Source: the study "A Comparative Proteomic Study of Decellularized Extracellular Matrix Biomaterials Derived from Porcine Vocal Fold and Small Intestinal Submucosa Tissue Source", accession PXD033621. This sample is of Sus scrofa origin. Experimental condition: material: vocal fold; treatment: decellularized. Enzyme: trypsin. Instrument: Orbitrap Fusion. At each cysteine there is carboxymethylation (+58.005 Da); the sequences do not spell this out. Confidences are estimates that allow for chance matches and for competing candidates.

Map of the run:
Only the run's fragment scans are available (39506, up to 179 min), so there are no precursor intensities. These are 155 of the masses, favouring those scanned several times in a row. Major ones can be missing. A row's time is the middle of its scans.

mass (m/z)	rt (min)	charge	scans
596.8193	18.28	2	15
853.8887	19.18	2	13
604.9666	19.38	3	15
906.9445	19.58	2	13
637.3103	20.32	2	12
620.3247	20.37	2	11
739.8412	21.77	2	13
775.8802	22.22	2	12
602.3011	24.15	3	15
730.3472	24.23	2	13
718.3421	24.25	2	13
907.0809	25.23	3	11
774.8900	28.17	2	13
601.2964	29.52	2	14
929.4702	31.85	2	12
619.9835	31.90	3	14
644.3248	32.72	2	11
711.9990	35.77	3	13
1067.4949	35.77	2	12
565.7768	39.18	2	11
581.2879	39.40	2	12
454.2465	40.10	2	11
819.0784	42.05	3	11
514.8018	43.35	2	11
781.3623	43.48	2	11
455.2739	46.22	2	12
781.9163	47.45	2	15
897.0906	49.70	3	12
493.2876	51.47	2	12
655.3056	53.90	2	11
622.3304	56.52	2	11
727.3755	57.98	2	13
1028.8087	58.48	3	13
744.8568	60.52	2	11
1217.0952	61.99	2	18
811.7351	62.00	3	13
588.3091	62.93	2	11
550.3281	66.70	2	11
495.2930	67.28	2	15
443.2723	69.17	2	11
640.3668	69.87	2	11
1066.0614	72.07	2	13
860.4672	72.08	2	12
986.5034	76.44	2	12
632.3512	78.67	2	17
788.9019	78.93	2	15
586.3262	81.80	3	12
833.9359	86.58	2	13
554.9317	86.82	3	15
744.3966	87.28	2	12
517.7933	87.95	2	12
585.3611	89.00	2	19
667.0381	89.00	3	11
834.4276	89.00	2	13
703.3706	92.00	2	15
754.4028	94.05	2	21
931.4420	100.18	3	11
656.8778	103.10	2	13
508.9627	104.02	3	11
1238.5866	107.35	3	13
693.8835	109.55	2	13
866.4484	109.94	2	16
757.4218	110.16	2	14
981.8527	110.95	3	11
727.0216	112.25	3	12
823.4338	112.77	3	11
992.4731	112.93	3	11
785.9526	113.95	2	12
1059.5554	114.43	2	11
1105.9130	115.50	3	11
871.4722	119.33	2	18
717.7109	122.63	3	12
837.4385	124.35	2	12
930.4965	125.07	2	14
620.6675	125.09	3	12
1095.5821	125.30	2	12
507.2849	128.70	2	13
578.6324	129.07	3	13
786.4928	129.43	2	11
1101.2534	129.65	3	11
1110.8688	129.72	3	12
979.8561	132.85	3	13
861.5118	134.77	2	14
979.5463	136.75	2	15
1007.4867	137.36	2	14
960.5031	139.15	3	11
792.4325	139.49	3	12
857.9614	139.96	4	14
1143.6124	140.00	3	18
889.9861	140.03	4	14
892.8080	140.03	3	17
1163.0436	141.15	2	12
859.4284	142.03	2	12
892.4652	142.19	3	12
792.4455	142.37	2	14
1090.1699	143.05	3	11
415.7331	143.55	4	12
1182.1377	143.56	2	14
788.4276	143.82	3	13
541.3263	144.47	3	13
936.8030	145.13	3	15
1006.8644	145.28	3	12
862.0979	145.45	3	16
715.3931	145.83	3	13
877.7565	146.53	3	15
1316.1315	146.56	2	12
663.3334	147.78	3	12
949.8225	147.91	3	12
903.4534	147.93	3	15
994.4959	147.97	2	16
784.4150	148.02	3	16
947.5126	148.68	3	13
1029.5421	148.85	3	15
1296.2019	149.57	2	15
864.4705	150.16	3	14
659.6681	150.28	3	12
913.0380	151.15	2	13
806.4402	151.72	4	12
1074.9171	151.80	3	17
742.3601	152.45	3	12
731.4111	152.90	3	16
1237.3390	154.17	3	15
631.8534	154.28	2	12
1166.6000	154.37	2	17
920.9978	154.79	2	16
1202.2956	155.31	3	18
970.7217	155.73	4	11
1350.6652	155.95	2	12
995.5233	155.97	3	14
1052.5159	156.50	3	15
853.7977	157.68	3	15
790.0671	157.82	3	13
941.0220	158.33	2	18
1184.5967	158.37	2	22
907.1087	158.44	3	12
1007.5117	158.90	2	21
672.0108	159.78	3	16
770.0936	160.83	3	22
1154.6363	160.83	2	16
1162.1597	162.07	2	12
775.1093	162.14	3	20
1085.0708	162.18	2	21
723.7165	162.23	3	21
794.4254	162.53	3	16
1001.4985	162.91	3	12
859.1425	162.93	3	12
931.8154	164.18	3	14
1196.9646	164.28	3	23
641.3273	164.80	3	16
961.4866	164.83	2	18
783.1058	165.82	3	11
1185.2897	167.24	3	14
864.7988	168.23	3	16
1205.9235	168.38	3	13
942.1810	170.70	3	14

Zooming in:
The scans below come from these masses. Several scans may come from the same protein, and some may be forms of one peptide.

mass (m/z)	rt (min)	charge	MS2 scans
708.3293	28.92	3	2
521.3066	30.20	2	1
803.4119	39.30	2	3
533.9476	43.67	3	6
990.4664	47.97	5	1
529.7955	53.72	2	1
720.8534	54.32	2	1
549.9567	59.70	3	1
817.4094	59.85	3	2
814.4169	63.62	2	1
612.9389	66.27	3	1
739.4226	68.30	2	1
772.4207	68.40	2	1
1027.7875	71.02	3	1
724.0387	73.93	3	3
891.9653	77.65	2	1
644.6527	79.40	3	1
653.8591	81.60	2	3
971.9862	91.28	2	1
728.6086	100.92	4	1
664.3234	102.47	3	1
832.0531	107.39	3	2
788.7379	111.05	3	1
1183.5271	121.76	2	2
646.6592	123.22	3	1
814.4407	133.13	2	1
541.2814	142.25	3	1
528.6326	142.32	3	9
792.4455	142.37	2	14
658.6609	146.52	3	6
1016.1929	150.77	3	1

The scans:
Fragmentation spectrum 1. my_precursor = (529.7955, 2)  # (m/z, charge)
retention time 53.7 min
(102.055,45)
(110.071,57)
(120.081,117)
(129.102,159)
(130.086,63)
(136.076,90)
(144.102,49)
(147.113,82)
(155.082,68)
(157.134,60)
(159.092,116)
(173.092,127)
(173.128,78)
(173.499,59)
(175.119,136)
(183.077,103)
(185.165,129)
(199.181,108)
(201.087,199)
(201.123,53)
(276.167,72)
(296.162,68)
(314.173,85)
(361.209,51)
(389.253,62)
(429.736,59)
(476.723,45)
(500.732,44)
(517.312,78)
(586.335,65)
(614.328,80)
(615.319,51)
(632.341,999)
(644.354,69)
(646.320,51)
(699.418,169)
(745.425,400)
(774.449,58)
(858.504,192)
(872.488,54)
Best match: EALIS(+27.99)QLTR (probable)
Assigned peaks:
- y1, 175.119
- y2, 276.167
- y3, 389.253
- y4, 517.312
- y5, 632.341
- y6, 745.425
- y7, 858.504
- b2, 201.087
- b3, 314.173
- y5-H2O, 614.328
- y5-NH3, 615.319
- b2-H2O, 183.077
- b3-H2O, 296.162
- a1, 102.055
- a2, 173.092

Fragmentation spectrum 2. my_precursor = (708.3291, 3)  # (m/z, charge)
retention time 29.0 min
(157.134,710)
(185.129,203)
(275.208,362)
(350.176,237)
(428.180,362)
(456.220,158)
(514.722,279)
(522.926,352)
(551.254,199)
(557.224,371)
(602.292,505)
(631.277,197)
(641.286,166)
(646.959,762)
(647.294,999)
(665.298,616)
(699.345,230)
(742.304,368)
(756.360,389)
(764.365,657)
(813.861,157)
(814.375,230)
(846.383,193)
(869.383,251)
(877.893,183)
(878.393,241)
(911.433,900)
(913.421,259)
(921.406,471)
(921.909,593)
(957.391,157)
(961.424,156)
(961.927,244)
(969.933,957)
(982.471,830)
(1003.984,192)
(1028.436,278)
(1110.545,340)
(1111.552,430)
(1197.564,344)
Best match: ALPSQDEGQSQAFVNCDKK (confident)
Assigned peaks:
- y2, 275.208
- y4, 551.254
- y5, 665.298
- y6, 764.365
- y7, 911.433
- y7 2+, 456.220
- y8, 982.471
- y10, 1197.564
- y14 2+, 813.861
- y15 2+, 877.893
- y16 2+, 921.406
- y17 2+, 969.933
- y17 3+, 646.959
- b2, 185.129
- y15-NH3 2+, 869.383
- y17-NH3 2+, 961.424
- a2, 157.134
- int PSQD, 428.180
- int PSQDE, 557.224
- y17 3+ isotope, 647.294
- y15 2+ isotope, 878.393
- y16 2+ isotope, 921.909
- y17-NH3 2+ isotope, 961.927

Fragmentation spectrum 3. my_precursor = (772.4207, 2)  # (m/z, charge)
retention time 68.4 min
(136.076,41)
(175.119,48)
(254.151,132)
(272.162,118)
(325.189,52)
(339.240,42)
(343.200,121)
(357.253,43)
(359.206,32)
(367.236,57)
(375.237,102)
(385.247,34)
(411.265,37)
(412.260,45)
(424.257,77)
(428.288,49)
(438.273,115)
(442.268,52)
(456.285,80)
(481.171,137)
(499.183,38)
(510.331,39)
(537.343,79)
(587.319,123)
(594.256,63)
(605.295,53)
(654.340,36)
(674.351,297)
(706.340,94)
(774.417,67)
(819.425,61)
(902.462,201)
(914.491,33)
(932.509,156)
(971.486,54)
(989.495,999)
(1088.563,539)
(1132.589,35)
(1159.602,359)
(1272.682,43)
Best match: LGTLAVSEVSPDSLR (confident)
Assigned peaks:
- y1, 175.119
- y3, 375.237
- y5, 587.319
- y6, 674.351
- y8, 902.462
- y9, 989.495
- y10, 1088.563
- y11, 1159.602
- y12, 1272.682
- b3, 272.162
- b4, 385.247
- b5, 456.285
- y9-H2O, 971.486
- b3-H2O, 254.151
- b4-H2O, 367.236
- b5-H2O, 438.273
- b6-H2O, 537.343
- a4, 357.253
- a5, 428.288
- int GTLA, 343.200

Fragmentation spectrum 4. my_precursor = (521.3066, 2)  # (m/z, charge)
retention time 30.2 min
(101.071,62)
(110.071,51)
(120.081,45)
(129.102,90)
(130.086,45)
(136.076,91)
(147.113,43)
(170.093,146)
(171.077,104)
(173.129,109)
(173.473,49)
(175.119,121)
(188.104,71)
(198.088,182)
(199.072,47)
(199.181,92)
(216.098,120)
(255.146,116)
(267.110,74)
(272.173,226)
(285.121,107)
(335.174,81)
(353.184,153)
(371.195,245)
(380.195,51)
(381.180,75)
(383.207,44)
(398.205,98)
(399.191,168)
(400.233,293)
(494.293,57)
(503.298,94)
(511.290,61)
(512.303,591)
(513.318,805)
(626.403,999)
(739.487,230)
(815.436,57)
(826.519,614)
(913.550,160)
Best match: QSSIIIQPR (confident)
Assigned peaks:
- y1, 175.119
- y2, 272.173
- y3, 400.233
- y4, 513.318
- y5, 626.403
- y6, 739.487
- y7, 826.519
- y8, 913.550
- b2, 216.098
- y2-NH3, 255.146
- y3-NH3, 383.207
- b2-H2O, 198.088
- b2-NH3, 199.072
- b3-H2O, 285.121
- b4-H2O, 398.205
- b4-NH3, 399.191
- b5-H2O, 511.290
- a1, 101.071
- a2, 188.104
- p-H2O 2+, 512.303

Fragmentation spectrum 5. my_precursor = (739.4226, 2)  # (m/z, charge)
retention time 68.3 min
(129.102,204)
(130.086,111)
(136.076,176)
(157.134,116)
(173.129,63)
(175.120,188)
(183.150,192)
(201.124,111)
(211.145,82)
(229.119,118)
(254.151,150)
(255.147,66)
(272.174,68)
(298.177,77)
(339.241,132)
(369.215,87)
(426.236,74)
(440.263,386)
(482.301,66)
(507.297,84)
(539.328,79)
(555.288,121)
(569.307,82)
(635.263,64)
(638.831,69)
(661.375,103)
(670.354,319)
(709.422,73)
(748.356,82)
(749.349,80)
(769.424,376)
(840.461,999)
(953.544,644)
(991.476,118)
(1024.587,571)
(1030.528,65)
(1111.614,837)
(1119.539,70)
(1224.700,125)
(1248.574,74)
Best match: VGPLSAIAVTEPAPR (confident)
Assigned peaks:
- y1, 175.120
- y2, 272.174
- y4, 440.263
- y5, 569.307
- y6, 670.354
- y7, 769.424
- y8, 840.461
- y9, 953.544
- y10, 1024.587
- y11, 1111.614
- y12, 1224.700
- y13 2+, 661.375
- b3, 254.151
- b8, 709.422
- y2-NH3, 255.147
- b6-H2O, 507.297
- a2, 129.102
- int LS-CO, 173.129
- int PL-CO, 183.150
- int LS, 201.124
- int PL, 211.145
- int PLS, 298.177
- int PLSA, 369.215
- int PLSAI, 482.301

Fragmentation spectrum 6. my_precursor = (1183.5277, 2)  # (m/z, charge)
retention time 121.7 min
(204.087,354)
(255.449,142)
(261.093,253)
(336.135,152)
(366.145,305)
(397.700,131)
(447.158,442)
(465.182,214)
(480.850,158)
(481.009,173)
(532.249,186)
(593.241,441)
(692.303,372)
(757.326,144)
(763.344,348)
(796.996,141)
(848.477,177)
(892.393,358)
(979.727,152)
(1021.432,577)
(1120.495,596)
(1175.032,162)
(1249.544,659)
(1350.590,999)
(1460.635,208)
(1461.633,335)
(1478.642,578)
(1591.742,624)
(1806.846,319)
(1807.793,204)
Best match: MEADLSQLQTEVEEAVQECR (confident)
Assigned peaks:
- y2, 336.135
- y3, 465.182
- y4, 593.241
- y5, 692.303
- y6, 763.344
- y7, 892.393
- y8, 1021.432
- y9, 1120.495
- y10, 1249.544
- y11, 1350.590
- y12, 1478.642
- y13, 1591.742
- y15, 1806.846
- b2, 261.093
- b4, 447.158
- y12-H2O, 1460.635
- y12-NH3, 1461.633
- b7-H2O, 757.326
- p-NH3 2+, 1175.032

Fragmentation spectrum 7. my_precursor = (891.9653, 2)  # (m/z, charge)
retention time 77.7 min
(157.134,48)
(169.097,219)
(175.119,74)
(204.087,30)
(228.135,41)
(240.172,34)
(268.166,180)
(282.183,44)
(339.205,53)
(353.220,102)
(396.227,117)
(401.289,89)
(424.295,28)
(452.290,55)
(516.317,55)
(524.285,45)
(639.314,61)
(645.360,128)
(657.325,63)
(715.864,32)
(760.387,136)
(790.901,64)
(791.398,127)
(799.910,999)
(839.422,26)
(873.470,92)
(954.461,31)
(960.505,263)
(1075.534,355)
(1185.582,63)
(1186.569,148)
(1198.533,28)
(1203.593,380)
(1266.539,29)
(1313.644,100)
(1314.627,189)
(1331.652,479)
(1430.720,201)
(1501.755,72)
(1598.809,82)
Best match: ALPAVQQDSLDEDLIR (confident)
Assigned peaks:
- y1, 175.119
- y3, 401.289
- y4, 516.317
- y5, 645.360
- y6, 760.387
- y7, 873.470
- y8, 960.505
- y9, 1075.534
- y10, 1203.593
- y11, 1331.652
- y12, 1430.720
- y12 2+, 715.864
- y13, 1501.755
- y14, 1598.809
- y14 2+, 799.910
- b3, 282.183
- b4, 353.220
- b5, 452.290
- y10-H2O, 1185.582
- y10-NH3, 1186.569
- y11-H2O, 1313.644
- y11-NH3, 1314.627
- y11-H2O 2+, 657.325
- y14-H2O 2+, 790.901
- y14-NH3 2+, 791.398
- a2, 157.134
- a5, 424.295
- int PA, 169.097
- int VQ, 228.135
- int PAV, 268.166
- int PAVQ, 396.227
- int PAVQQ, 524.285
- int PAVQQD, 639.314

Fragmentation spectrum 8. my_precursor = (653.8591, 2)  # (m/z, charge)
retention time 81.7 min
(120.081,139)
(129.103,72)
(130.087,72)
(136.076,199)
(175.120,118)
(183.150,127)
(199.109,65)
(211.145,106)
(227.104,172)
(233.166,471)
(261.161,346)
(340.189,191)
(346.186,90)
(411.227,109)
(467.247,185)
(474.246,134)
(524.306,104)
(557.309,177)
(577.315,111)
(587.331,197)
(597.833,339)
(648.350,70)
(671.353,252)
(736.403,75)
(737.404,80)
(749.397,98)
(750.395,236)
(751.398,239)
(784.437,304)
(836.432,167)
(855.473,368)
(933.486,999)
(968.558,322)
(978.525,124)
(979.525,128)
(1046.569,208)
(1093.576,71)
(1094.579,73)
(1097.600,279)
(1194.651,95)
Best match: FILPSTAFASPR (confident)
Assigned peaks:
- y1, 175.120
- y5, 577.315
- y6, 648.350
- y7, 749.397
- y8, 836.432
- y9, 933.486
- y9 2+, 467.247
- y10, 1046.569
- b2, 261.161
- a2, 233.166
- imm F, 120.081
Probable co-eluting peptide: IPPVNTNLENLYLQGNR, 3+, precursor 652.35. Ions: b2 211.145, y3 346.186, y4 474.246, y5 587.331, b7 736.403, y6 750.395

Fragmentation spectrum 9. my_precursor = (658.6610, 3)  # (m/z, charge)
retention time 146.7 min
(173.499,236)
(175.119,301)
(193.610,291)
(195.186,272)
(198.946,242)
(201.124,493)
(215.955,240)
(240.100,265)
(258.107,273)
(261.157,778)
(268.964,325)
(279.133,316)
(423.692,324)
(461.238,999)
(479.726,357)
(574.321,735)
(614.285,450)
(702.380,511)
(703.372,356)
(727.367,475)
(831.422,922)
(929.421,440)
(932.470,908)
Best match: unidentified

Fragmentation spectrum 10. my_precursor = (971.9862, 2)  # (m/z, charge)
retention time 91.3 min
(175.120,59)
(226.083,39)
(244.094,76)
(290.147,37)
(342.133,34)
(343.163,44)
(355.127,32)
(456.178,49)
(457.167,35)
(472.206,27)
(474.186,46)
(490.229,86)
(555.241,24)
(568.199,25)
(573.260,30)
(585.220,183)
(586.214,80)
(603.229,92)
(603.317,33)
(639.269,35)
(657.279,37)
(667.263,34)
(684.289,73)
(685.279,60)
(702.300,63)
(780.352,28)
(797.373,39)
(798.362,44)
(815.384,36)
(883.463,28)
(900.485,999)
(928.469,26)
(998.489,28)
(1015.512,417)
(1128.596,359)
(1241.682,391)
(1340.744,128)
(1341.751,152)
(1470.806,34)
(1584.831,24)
Best match: ETENEVLLDPSLIAEDR (confident)
Assigned peaks:
- y1, 175.120
- y2, 290.147
- y4, 490.229
- y5, 603.317
- y8, 900.485
- y9, 1015.512
- y10, 1128.596
- y11, 1241.682
- y12, 1340.744
- b4, 474.186
- b5, 603.229
- b6, 702.300
- b7, 815.384
- b8, 928.469
- y8-NH3, 883.463
- y9-NH3, 998.489
- b3-H2O, 342.133
- b4-H2O, 456.178
- b5-H2O, 585.220
- b6-H2O, 684.289
- b7-H2O, 797.373
- b7-NH3, 798.362
- int EN-H2O, 226.083
- int EN, 244.094
- int NEV, 343.163
- int ENEV, 472.206
- y12 isotope, 1341.751

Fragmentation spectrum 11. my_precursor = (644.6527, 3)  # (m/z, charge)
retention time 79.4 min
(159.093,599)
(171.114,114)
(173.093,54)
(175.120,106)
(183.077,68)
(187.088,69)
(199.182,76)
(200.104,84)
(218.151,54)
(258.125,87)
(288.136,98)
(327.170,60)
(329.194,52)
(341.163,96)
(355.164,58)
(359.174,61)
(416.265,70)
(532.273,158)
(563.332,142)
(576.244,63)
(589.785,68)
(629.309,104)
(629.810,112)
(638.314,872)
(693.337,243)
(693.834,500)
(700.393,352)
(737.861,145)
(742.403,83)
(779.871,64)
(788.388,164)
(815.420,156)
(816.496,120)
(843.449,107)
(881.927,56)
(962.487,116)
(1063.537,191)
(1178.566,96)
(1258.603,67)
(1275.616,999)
Best match: VAWTAQPDTFDHFQLR (confident)
Assigned peaks:
- y1, 175.120
- y3, 416.265
- y4, 563.332
- y5, 700.393
- y6, 815.420
- y7, 962.487
- y8, 1063.537
- y8 2+, 532.273
- y9, 1178.566
- y9 2+, 589.785
- y10, 1275.616
- y10 2+, 638.314
- y12 2+, 737.861
- y13 2+, 788.388
- b2, 171.114
- y10-H2O 2+, 629.309
- y11-H2O 2+, 693.337
- y11-NH3 2+, 693.834
- y13-NH3 2+, 779.871
- int TA, 173.093
- int AQ, 200.104
- int AW, 258.125
- int WT, 288.136
- int AWT-H2O, 341.163
- int AWT, 359.174
- imm W, 159.093
- y10-H2O 2+ isotope, 629.810

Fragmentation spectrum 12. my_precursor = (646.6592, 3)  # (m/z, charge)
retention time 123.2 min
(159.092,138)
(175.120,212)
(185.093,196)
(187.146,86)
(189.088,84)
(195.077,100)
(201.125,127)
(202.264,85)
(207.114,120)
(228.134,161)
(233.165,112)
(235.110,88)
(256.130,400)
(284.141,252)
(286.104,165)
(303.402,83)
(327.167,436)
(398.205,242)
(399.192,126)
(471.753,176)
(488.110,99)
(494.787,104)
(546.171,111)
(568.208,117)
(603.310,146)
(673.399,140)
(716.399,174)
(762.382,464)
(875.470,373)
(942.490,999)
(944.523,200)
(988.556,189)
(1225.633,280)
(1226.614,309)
Best match: (+42.01)-AAAAAVSEPWPELDLAER (confident)
Assigned peaks:
- y1, 175.120
- y5, 603.310
- y6, 716.399
- y8, 942.490
- y8 2+, 471.753
- y10, 1225.633
- b2, 185.093
- b3, 256.130
- b4, 327.167
- b5, 398.205
- y13-NH3 2+, 762.382
- a3, 228.134
- int PW, 284.141
- imm W, 159.092

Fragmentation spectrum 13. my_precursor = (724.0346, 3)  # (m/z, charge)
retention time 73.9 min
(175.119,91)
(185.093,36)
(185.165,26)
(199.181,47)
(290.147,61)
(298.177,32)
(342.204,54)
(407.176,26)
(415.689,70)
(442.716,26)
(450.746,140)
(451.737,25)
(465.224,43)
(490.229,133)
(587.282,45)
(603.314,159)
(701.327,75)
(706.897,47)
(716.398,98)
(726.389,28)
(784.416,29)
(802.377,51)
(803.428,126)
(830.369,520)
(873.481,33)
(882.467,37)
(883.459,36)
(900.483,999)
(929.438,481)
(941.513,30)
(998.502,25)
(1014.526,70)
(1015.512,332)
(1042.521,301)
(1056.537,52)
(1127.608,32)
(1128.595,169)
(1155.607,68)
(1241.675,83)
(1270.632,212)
Compared with scan 10, the neutral mass is about 227.12 Da heavier. Recurring here: that scan's y1, y2, y4, y5, y8, y9, y10 and y11. Moved by the same mass: that scan's b4 to 701.327 (b6 here), b5 to 830.369 (b7 here), b6 to 929.438 (b8 here), b7 to 1042.521 (b9 here), b8 to 1155.607 (b10 here).
Best match: ARETENEVLLDPSLIAEDR (confident)
Assigned peaks:
- y1, 175.119
- y2, 290.147
- y4, 490.229
- y5, 603.314
- y6, 716.398
- y7, 803.428
- y8, 900.483
- y8 2+, 450.746
- y9, 1015.512
- y10, 1128.595
- y11, 1241.675
- b5, 587.282
- b6, 701.327
- b7, 830.369
- b7 2+, 415.689
- b8, 929.438
- b8 2+, 465.224
- b9, 1042.521
- b10, 1155.607
- b11, 1270.632
- b18 2+, 998.502
- y8-H2O, 882.467
- y8-NH3, 883.459
- y13-H2O 2+, 726.389
- b7-NH3 2+, 407.176
- a7, 802.377
- a9, 1014.526
- a10, 1127.608
- int PS, 185.093
- int PSL, 298.177
- int EVL, 342.204

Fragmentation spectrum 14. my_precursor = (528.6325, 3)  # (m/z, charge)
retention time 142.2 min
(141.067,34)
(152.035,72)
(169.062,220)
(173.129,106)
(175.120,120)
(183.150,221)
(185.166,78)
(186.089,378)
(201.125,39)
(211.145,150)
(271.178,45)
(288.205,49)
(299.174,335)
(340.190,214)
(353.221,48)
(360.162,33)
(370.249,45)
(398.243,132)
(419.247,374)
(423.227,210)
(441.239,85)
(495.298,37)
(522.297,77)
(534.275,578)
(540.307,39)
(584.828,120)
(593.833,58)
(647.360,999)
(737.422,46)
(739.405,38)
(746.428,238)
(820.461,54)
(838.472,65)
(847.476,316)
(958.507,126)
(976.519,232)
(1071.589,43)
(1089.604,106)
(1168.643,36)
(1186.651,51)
Best match: GQLVPLETVLDMLR (confident)
Assigned peaks:
- y1, 175.120
- y2, 288.205
- y3, 419.247
- y4, 534.275
- y5, 647.360
- y6, 746.428
- y7, 847.476
- y8, 976.519
- y9, 1089.604
- y10, 1186.651
- y10 2+, 593.833
- b2, 186.089
- b3, 299.174
- b4, 398.243
- b5, 495.298
- b7, 737.422
- b8, 838.472
- y8-H2O, 958.507
- y9-H2O, 1071.589
- y10-H2O, 1168.643
- y10-H2O 2+, 584.828
- b2-NH3, 169.062
- b8-H2O, 820.461
- a3, 271.178
- a4, 370.249
- int TV-CO, 173.129
- int PL-CO, 183.150
- int TV, 201.125
- int PL, 211.145
- int PLE, 340.190
- int LDM, 360.162
- int PLET, 441.239
- int PLETV, 540.307

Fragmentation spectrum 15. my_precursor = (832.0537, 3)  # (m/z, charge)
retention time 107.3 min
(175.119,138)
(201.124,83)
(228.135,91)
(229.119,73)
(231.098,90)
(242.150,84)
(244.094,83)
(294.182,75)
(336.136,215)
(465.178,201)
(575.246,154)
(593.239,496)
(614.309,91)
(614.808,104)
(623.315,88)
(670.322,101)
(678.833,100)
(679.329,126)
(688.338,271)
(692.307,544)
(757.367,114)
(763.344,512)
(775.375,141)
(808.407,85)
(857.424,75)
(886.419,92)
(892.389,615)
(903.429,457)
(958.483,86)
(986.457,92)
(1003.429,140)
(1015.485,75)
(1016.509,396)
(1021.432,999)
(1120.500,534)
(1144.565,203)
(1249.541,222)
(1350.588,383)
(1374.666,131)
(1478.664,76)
Compared with scan 6, this peptide measures about 128.10 Da heavier. Shared peaks include that scan's y5, y6, y7, y8, y9, y10, y11 and y12. Moved by the same mass: scan 6's b4 to 575.246 (b5 here).
Best match: KMEADLSQLQTEVEEAVQECR (confident)
Assigned peaks:
- y1, 175.119
- y2, 336.136
- y3, 465.178
- y4, 593.239
- y5, 692.307
- y6, 763.344
- y7, 892.389
- y8, 1021.432
- y9, 1120.500
- y10, 1249.541
- y11, 1350.588
- y12, 1478.664
- b5, 575.246
- b6, 688.338
- b7, 775.375
- b8, 903.429
- b9, 1016.509
- b10, 1144.565
- b11 2+, 623.315
- b12, 1374.666
- y8-H2O, 1003.429
- b6-H2O, 670.322
- b7-H2O, 757.367
- b11-H2O 2+, 614.309
- b11-NH3 2+, 614.808
- b12-H2O 2+, 678.833
- b12-NH3 2+, 679.329
- int LS, 201.124
- int VQ, 228.135
- int DL, 229.119
- int TE, 231.098
- int QL, 242.150

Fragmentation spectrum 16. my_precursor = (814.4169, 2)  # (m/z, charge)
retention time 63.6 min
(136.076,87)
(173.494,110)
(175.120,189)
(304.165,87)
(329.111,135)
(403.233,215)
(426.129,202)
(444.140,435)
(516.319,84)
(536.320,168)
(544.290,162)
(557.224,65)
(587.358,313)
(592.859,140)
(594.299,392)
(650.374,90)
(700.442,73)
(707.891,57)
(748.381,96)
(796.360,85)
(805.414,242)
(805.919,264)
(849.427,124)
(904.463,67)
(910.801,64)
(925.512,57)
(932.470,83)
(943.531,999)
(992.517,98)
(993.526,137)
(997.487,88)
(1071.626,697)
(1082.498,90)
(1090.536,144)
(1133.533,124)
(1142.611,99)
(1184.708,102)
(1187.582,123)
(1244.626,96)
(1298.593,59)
Best match: (+27.99)-ANDDLKENIAIVER (probable)
Assigned peaks:
- y1, 175.120
- y2, 304.165
- y3, 403.233
- y4, 516.319
- y5, 587.358
- y6, 700.442
- y8, 943.531
- y9, 1071.626
- y9 2+, 536.320
- y10, 1184.708
- y10 2+, 592.859
- y11 2+, 650.374
- y12 2+, 707.891
- b3, 329.111
- b4, 444.140
- b5, 557.224
- y8-H2O, 925.512
- b4-H2O, 426.129
- b7-H2O, 796.360
- p-H2O 2+, 805.414
- p-NH3 2+, 805.919

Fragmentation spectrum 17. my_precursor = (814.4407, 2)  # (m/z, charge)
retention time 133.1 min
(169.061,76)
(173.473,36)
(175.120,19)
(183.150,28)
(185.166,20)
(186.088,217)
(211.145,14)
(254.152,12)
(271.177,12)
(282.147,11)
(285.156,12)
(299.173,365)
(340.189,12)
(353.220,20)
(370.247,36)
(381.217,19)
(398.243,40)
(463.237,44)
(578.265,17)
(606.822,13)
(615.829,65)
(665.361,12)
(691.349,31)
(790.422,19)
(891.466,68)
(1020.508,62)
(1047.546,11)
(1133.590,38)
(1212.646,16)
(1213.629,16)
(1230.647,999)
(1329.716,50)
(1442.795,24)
Best match: unassigned

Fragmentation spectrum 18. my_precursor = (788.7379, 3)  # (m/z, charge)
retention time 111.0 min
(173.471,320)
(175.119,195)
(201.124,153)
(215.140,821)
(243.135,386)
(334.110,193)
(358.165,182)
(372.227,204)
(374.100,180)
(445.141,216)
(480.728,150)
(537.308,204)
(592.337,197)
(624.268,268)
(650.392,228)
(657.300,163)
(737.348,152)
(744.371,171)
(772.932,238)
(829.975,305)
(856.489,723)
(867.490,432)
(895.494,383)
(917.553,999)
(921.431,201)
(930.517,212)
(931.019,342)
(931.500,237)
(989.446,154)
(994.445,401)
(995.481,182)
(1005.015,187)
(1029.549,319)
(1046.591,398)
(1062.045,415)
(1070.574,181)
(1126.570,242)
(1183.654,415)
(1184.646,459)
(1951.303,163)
Best match: IEDM(+15.99)AMLTFLHEPAVLYNLK (likely); or IEDMAM(+15.99)LTFLHEPAVLYNLK (unlikely)
The site of the modification is ambiguous.
Assigned peaks for the leading candidate:
- y4, 537.308
- y5, 650.392
- y8, 917.553
- y9, 1046.591
- y10, 1183.654
- y10 2+, 592.337
- y13 2+, 772.932
- y16 2+, 930.517
- b2, 243.135
- b3, 358.165
- a2, 215.140
- int DM(+15.99)A, 334.110
- y16 2+ isotope, 931.019

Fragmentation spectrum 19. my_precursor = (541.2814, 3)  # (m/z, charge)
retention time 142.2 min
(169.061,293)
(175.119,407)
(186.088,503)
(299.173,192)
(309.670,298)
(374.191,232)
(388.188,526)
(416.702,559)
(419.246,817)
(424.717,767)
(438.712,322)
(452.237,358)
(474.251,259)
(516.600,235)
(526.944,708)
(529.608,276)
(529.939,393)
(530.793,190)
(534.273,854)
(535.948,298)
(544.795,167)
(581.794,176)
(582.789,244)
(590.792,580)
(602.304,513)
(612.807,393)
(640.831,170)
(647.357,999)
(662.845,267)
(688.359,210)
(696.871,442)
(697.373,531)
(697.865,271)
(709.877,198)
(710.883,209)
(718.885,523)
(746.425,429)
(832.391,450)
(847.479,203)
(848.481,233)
Relative to scan 14, this peptide measures about 37.95 Da heavier. Shared peaks include scan 14's b2, b3, y1, y3, y4, y5, y6 and y7. Shifted by that mass, divided by the ion's charge: that scan's y10 2+ to 612.807.
Best match: GQLVPLETVLDMLR and a calcium ion in place of two protons (+37.947 Da), position not fixed by the fragments (probable)
Assigned peaks:
- y1, 175.119
- y3, 419.246
- y4, 534.273
- y5, 647.357
- y6, 746.425
- y7, 847.479
- y10 2+, 612.807
- y12 2+, 718.885
- b2, 186.088
- b3, 299.173
- y12-H2O 2+, 709.877
- b2-NH3, 169.061

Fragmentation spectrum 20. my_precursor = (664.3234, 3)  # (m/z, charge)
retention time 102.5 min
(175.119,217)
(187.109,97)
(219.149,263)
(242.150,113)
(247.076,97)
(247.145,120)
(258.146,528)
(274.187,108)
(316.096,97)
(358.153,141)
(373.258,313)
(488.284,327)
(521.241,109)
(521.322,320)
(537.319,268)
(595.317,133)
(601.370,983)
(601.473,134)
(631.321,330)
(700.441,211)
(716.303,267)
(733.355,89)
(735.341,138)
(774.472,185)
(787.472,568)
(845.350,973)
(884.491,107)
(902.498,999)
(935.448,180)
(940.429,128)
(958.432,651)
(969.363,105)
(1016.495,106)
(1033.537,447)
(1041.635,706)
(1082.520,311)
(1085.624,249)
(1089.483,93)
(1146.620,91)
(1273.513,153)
Best match: GHYTEGAELMDSVLDVVR (confident)
Assigned peaks:
- y1, 175.119
- y2, 274.187
- y3, 373.258
- y4, 488.284
- y5, 601.370
- y6, 700.441
- y7, 787.472
- y8, 902.498
- y9, 1033.537
- y10, 1146.620
- b3, 358.153
- b7, 716.303
- b8, 845.350
- b9, 958.432
- b10, 1089.483
- y8-H2O, 884.491
- b9-H2O, 940.429
- b12-H2O, 1273.513
- int SV, 187.109
- int MD, 247.076

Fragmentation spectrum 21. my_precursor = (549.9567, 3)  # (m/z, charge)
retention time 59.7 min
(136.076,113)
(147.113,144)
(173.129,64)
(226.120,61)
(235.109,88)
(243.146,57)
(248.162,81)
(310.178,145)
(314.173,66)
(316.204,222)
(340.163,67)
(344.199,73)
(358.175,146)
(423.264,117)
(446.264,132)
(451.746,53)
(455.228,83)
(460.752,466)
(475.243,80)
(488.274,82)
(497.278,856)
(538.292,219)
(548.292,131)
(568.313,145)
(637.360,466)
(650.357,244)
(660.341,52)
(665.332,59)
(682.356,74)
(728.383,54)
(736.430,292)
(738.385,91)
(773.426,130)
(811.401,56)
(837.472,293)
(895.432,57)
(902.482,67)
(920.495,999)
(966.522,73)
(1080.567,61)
Best match: NKDPLNETVVDLYK (confident)
Assigned peaks:
- y1, 147.113
- y2, 310.178
- y3, 423.264
- y4, 538.292
- y5, 637.360
- y6, 736.430
- y7, 837.472
- y8, 966.522
- y9, 1080.567
- b2, 243.146
- b3, 358.175
- b4, 455.228
- b5, 568.313
- b6, 682.356
- b7, 811.401
- b2-NH3, 226.120
- b3-H2O, 340.163
- b6-NH3, 665.332
- int VVD, 314.173
- imm Y, 136.076

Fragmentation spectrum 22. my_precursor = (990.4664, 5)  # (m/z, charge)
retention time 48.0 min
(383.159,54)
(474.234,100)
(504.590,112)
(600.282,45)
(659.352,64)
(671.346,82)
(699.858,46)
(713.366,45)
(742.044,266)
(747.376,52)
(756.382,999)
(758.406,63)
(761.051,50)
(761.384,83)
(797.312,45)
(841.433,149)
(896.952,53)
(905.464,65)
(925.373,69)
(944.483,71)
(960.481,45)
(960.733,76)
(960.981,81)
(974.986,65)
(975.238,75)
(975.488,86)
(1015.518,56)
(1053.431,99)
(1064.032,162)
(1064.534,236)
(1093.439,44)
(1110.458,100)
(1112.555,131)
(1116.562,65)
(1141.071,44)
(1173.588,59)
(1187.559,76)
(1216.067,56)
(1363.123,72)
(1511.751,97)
Best match: not identified

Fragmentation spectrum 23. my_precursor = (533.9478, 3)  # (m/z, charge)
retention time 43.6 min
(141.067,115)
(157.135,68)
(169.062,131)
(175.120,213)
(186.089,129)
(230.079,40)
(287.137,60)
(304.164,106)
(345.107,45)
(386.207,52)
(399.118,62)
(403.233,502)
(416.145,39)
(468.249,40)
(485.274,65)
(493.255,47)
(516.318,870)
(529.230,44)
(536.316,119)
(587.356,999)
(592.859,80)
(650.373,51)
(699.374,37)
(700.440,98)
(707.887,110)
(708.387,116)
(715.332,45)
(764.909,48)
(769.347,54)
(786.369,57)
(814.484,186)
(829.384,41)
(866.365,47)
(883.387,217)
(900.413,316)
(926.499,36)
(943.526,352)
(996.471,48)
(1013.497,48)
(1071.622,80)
Relative to scan 16, the neutral mass is about 28.00 Da lighter. Recurring here: that scan's y5, y6, y8, y9, y9 2+, y10 2+, y11 2+ and y12 2+. Shifted by that mass: that scan's b4 to 416.145, b5 to 529.230.
Best match: ANDDLKENIAIVER (confident)
Assigned peaks:
- y1, 175.120
- y2, 304.164
- y3, 403.233
- y4, 516.318
- y5, 587.356
- y6, 700.440
- y7, 814.484
- y8, 943.526
- y9, 1071.622
- y9 2+, 536.316
- y10 2+, 592.859
- y11 2+, 650.373
- y12 2+, 707.887
- y13 2+, 764.909
- b2, 186.089
- b4, 416.145
- b5, 529.230
- b7, 786.369
- b8, 900.413
- b9, 1013.497
- y2-NH3, 287.137
- y3-NH3, 386.207
- y8-NH3, 926.499
- y12-NH3 2+, 699.374
- b2-NH3, 169.062
- b4-NH3, 399.118
- b7-NH3, 769.347
- b8-NH3, 883.387
- b9-NH3, 996.471
- int ND, 230.079
- int NDD, 345.107
- int LKEN, 485.274
- y12 2+ isotope, 708.387

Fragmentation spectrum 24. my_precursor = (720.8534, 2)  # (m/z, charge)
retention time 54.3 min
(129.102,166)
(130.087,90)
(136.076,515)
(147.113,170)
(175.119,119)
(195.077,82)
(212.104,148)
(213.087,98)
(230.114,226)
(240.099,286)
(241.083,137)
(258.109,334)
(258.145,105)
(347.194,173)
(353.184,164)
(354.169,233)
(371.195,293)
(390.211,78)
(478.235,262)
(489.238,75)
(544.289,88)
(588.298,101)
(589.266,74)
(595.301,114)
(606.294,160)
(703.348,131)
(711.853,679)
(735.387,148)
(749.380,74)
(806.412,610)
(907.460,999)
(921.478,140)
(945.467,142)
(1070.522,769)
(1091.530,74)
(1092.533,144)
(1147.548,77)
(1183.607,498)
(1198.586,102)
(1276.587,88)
Best match: QELYTSLQMAEK (confident)
Assigned peaks:
- y1, 147.113
- y3, 347.194
- y4, 478.235
- y5, 606.294
- y7, 806.412
- y8, 907.460
- y9, 1070.522
- y10, 1183.607
- b2, 258.109
- b3, 371.195
- y1-H2O, 129.102
- y1-NH3, 130.087
- y2-H2O, 258.145
- y5-NH3, 589.266
- b2-H2O, 240.099
- b2-NH3, 241.083
- b3-H2O, 353.184
- b3-NH3, 354.169
- b8-H2O, 945.467
- b10-H2O, 1147.548
- b11-H2O, 1276.587
- a2, 230.114
- p-H2O 2+, 711.853
- imm Y, 136.076

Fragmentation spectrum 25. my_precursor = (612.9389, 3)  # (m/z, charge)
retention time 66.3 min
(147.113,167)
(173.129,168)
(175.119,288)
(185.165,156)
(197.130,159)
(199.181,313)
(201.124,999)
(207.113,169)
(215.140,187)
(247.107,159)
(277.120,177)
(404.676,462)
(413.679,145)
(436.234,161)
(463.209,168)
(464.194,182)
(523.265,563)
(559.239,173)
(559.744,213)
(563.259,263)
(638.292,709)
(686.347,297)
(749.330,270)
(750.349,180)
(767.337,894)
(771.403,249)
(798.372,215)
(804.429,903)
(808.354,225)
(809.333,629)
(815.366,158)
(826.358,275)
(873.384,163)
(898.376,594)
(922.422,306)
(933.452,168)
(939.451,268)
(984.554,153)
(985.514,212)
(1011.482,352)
Best match: QQSHVMDIMEDSFNR (confident)
Assigned peaks:
- y1, 175.119
- y3, 436.234
- y4, 523.265
- y5, 638.292
- y6, 767.337
- y7, 898.376
- b7, 826.358
- b7 2+, 413.679
- b8, 939.451
- y6-H2O, 749.330
- b4-H2O, 463.209
- b4-NH3, 464.194
- b5-NH3, 563.259
- b7-H2O, 808.354
- b7-NH3, 809.333
- b7-H2O 2+, 404.676
- b8-NH3, 922.422

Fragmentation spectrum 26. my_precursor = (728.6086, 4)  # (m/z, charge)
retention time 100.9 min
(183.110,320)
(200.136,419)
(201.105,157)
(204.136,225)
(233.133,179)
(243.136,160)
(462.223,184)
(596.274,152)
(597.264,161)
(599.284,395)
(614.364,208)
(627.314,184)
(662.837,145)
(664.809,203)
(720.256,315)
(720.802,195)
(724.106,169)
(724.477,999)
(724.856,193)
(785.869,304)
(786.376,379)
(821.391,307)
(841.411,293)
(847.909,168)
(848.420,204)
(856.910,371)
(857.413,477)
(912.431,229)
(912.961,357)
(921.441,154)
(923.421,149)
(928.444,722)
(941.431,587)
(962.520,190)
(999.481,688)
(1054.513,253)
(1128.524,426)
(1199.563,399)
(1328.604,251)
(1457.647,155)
Best match: QLEAEKLELQSALEEAEASLEHEEGK as its M+1 isotope (possible); or Q(+0.98)LEAEKLELQSALEEAEASLEHEEGK (possible); or QLEAEKLELQ(+0.98)SALEEAEASLEHEEGK (unlikely)
Assigned peaks for the leading candidate:
- y2, 204.136
- y4, 462.223
- y5, 599.284
- y7, 841.411
- y8, 928.444
- y9, 999.481
- y10, 1128.524
- y11, 1199.563
- y12, 1328.604
- y12 2+, 664.809
- y13, 1457.647
- y14 2+, 785.869
- y15 2+, 821.391
- p-NH3 4+, 724.106
- int LE, 243.136
- y14 2+ isotope, 786.376

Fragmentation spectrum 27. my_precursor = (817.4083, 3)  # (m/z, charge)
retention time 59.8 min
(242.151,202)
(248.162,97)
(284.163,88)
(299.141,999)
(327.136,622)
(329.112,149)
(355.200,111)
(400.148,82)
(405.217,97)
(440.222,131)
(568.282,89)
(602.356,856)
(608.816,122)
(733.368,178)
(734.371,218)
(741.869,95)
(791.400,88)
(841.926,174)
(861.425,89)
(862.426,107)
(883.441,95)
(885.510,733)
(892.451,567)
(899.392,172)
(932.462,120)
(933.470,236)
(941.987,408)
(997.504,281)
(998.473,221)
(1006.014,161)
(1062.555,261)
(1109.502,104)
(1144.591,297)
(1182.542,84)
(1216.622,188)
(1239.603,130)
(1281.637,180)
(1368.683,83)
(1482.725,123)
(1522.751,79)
Best match: YYLQVTTVNSHGSDPSVPSGLTK (confident)
Assigned peaks:
- y2, 248.162
- y6, 602.356
- y9, 885.510
- y12, 1144.591
- y14, 1368.683
- y15, 1482.725
- y15 2+, 741.869
- y16 2+, 791.400
- y17 2+, 841.926
- y18 2+, 892.451
- y19 2+, 941.987
- y20 2+, 1006.014
- y21 2+, 1062.555
- b2, 327.136
- b3, 440.222
- b4, 568.282
- y18-H2O 2+, 883.441
- y19-NH3 2+, 933.470
- y20-NH3 2+, 997.504
- a2, 299.141
- int LQ, 242.151
- int PSV, 284.163
- int PSGL, 355.200
- int YLQ, 405.217

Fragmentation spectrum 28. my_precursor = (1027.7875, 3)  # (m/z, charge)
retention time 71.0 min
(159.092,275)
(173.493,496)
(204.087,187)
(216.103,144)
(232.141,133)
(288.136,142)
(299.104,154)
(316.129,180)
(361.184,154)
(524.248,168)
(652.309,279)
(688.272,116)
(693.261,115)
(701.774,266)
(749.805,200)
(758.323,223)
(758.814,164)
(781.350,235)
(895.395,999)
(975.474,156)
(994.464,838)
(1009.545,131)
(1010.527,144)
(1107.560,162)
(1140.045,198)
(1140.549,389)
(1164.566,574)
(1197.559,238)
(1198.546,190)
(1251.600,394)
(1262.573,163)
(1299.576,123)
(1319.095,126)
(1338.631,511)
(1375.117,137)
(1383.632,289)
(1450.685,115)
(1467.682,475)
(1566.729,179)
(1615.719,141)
Best match: WEENEN(+0.98)GRCPQLVESSGLVNEQYEGR (probable)
Assigned peaks:
- y2, 232.141
- y3, 361.184
- y4, 524.248
- y5, 652.309
- y6, 781.350
- y7, 895.395
- y8, 994.464
- y9, 1107.560
- y10, 1164.566
- y11, 1251.600
- y12, 1338.631
- y13, 1467.682
- y14, 1566.729
- y20 2+, 1140.045
- y21 2+, 1197.559
- y23 2+, 1319.095
- y24 2+, 1383.632
- b2, 316.129
- b11 2+, 701.774
- b12 2+, 758.323
- y24-NH3 2+, 1375.117
- b11-NH3 2+, 693.261
- b12-NH3 2+, 749.805
- a2, 288.136
- imm W, 159.092
- y20 2+ isotope, 1140.549

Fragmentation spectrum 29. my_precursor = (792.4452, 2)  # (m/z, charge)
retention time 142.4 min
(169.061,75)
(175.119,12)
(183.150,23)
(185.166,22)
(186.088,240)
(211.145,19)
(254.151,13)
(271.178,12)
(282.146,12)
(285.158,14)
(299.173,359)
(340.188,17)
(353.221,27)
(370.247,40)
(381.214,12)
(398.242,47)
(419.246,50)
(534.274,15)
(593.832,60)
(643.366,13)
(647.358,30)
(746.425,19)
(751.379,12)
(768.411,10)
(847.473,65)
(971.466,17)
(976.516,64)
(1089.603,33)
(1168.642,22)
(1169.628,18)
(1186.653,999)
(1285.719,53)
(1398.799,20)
The same neutral mass as scan 14, in a different charge state and at about the same time. Shared peaks include scan 14's y4, y5, y6, y7, y8, y9, y10 and y10 2+.
Best match: GQLVPLETVLDMLR (confident)
Assigned peaks:
- y1, 175.119
- y3, 419.246
- y4, 534.274
- y5, 647.358
- y6, 746.425
- y7, 847.473
- y8, 976.516
- y9, 1089.603
- y10, 1186.653
- y10 2+, 593.832
- y11, 1285.719
- y11 2+, 643.366
- y12, 1398.799
- b2, 186.088
- b3, 299.173
- b4, 398.242
- y10-H2O, 1168.642
- y10-NH3, 1169.628
- b2-NH3, 169.061
- b3-NH3, 282.146
- b4-NH3, 381.214
- a3, 271.178
- a4, 370.247
- int PL-CO, 183.150
- int PL, 211.145
- int PLE, 340.188

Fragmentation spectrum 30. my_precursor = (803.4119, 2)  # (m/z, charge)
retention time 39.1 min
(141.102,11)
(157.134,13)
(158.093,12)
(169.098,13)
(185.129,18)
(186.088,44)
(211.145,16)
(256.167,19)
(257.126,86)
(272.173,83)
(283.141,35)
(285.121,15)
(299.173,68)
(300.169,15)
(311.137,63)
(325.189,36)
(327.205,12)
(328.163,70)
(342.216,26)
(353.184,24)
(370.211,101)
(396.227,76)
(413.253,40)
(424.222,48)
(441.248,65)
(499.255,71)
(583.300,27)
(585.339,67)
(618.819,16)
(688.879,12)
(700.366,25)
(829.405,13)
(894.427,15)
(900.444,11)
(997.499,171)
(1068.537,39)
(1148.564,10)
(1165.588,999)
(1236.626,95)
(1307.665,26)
Best match: LANAAPAPAEDAIEPR (confident)
Assigned peaks:
- y2, 272.173
- y5, 585.339
- y6, 700.366
- y7, 829.405
- y8, 900.444
- y9, 997.499
- y9 2+, 499.255
- y10, 1068.537
- y11, 1165.588
- y11 2+, 583.300
- y12, 1236.626
- y12 2+, 618.819
- y13, 1307.665
- b2, 185.129
- b3, 299.173
- b4, 370.211
- b5, 441.248
- y1-NH3, 158.093
- y11-NH3, 1148.564
- b4-NH3, 353.184
- b5-NH3, 424.222
- a2, 157.134
- a4, 342.216
- a5, 413.253
- int AP-CO, 141.102
- int AP, 169.098
- int AN, 186.088
- int ANA, 257.126
- int ANAA, 328.163

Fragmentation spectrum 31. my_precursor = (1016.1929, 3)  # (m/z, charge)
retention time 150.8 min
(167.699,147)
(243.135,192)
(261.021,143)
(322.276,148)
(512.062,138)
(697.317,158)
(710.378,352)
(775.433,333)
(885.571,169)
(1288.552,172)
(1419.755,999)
Best match: LEVPSEADGTLLTGLMPGVEYVVTVTAER (possible)
Assigned peaks:
- y7, 775.433
- y13, 1419.755
- y13 2+, 710.378
- b2, 243.135

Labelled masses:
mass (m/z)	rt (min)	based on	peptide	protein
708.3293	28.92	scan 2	ALPSQDEGQSQAFVNCDKK	Polymeric immunoglobulin receptor (Q9N2H7)
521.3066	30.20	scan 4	QSSIIIQPR	MYOT
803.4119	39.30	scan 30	LANAAPAPAEDAIEPR	Polymeric immunoglobulin receptor (Q9N2H7)
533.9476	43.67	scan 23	ANDDLKENIAIVER	MYH7
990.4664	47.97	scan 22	unlabelled	-
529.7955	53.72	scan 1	EALIS(+27.99)QLTR	MYH7
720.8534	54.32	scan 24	QELYTSLQMAEK	CLU
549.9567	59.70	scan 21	NKDPLNETVVDLYK	MYH7
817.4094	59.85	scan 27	YYLQVTTVNSHGSDPSVPSGLTK	CLU
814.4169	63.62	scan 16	(+27.99)-ANDDLKENIAIVER	MYH7
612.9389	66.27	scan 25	QQSHVMDIMEDSFNR	CLU
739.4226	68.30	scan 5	VGPLSAIAVTEPAPR	TNXB
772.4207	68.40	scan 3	LGTLAVSEVSPDSLR	TNXB
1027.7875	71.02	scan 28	WEENEN(+0.98)GRCPQLVESSGLVNEQYEGR	Polymeric immunoglobulin receptor (Q9N2H7)
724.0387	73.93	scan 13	ARETENEVLLDPSLIAEDR	Polymeric immunoglobulin receptor (Q9N2H7)
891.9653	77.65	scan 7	ALPAVQQDSLDEDLIR	UBA1
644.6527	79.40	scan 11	VAWTAQPDTFDHFQLR	TNXB
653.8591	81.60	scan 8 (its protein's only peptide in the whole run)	FILPSTAFASPR	Platelet glycoprotein 4 (A0A4X1SIV0) (rests on one peptide)
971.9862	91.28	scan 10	ETENEVLLDPSLIAEDR	Polymeric immunoglobulin receptor (Q9N2H7)
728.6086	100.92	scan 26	QLEAEKLELQSALEEAEASLEHEEGK as its M+1 isotope (modification uncertain)	MYH7
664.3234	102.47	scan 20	GHYTEGAELMDSVLDVVR	a variant or close relative of TUBB
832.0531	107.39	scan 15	KMEADLSQLQTEVEEAVQECR	MYH7
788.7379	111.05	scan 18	IEDM(+15.99)AMLTFLHEPAVLYNLK (site uncertain)	MYH7
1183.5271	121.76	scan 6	MEADLSQLQTEVEEAVQECR	MYH7
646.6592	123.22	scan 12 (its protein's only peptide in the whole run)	(+42.01)-AAAAAVSEPWPELDLAER	Leucine-rich repeat-containing protein 47 (A0A8D1ZCI9) (rests on one peptide)
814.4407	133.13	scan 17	unlabelled	-
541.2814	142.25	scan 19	GQLVPLETVLDMLR with a calcium ion in place of two protons (+37.947 Da); the site is not settled	AK1
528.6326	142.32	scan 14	GQLVPLETVLDMLR	AK1
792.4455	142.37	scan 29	GQLVPLETVLDMLR	AK1
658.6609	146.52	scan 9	unlabelled	-
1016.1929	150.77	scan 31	LEVPSEADGTLLTGLMPGVEYVVTVTAER (uncertain)	TNXB, if the peptide is right

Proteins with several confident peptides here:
- Scans 1, 6, 15, 16, 18, 21, 23 and 26: 7 peptides of Myosin-7 (MYH7, P79293). These scans cover residues 87-106, 597-610, 1295-1303, 1532-1557, 1663-1676 and 1729-1749 of its 1935 residues.
- Scans 2, 10, 13, 28 and 30: 5 peptides of Polymeric immunoglobulin receptor (Q9N2H7). These scans cover residues 382-407, 500-518 and 569-603 of its 758 residues.
- Scans 3, 5 and 11: 3 peptides of Tenascin XB (TNXB, A0A8D0Q1S3). These scans cover residues 972-987, 1953-1967 and 3452-3466 of its 4137 residues. Scan 31 may belong here too.
- Scans 24, 25 and 27: 3 peptides of Clusterin (CLU, Q29549). These scans cover residues 168-182, 324-335 and 381-403 of its 446 residues.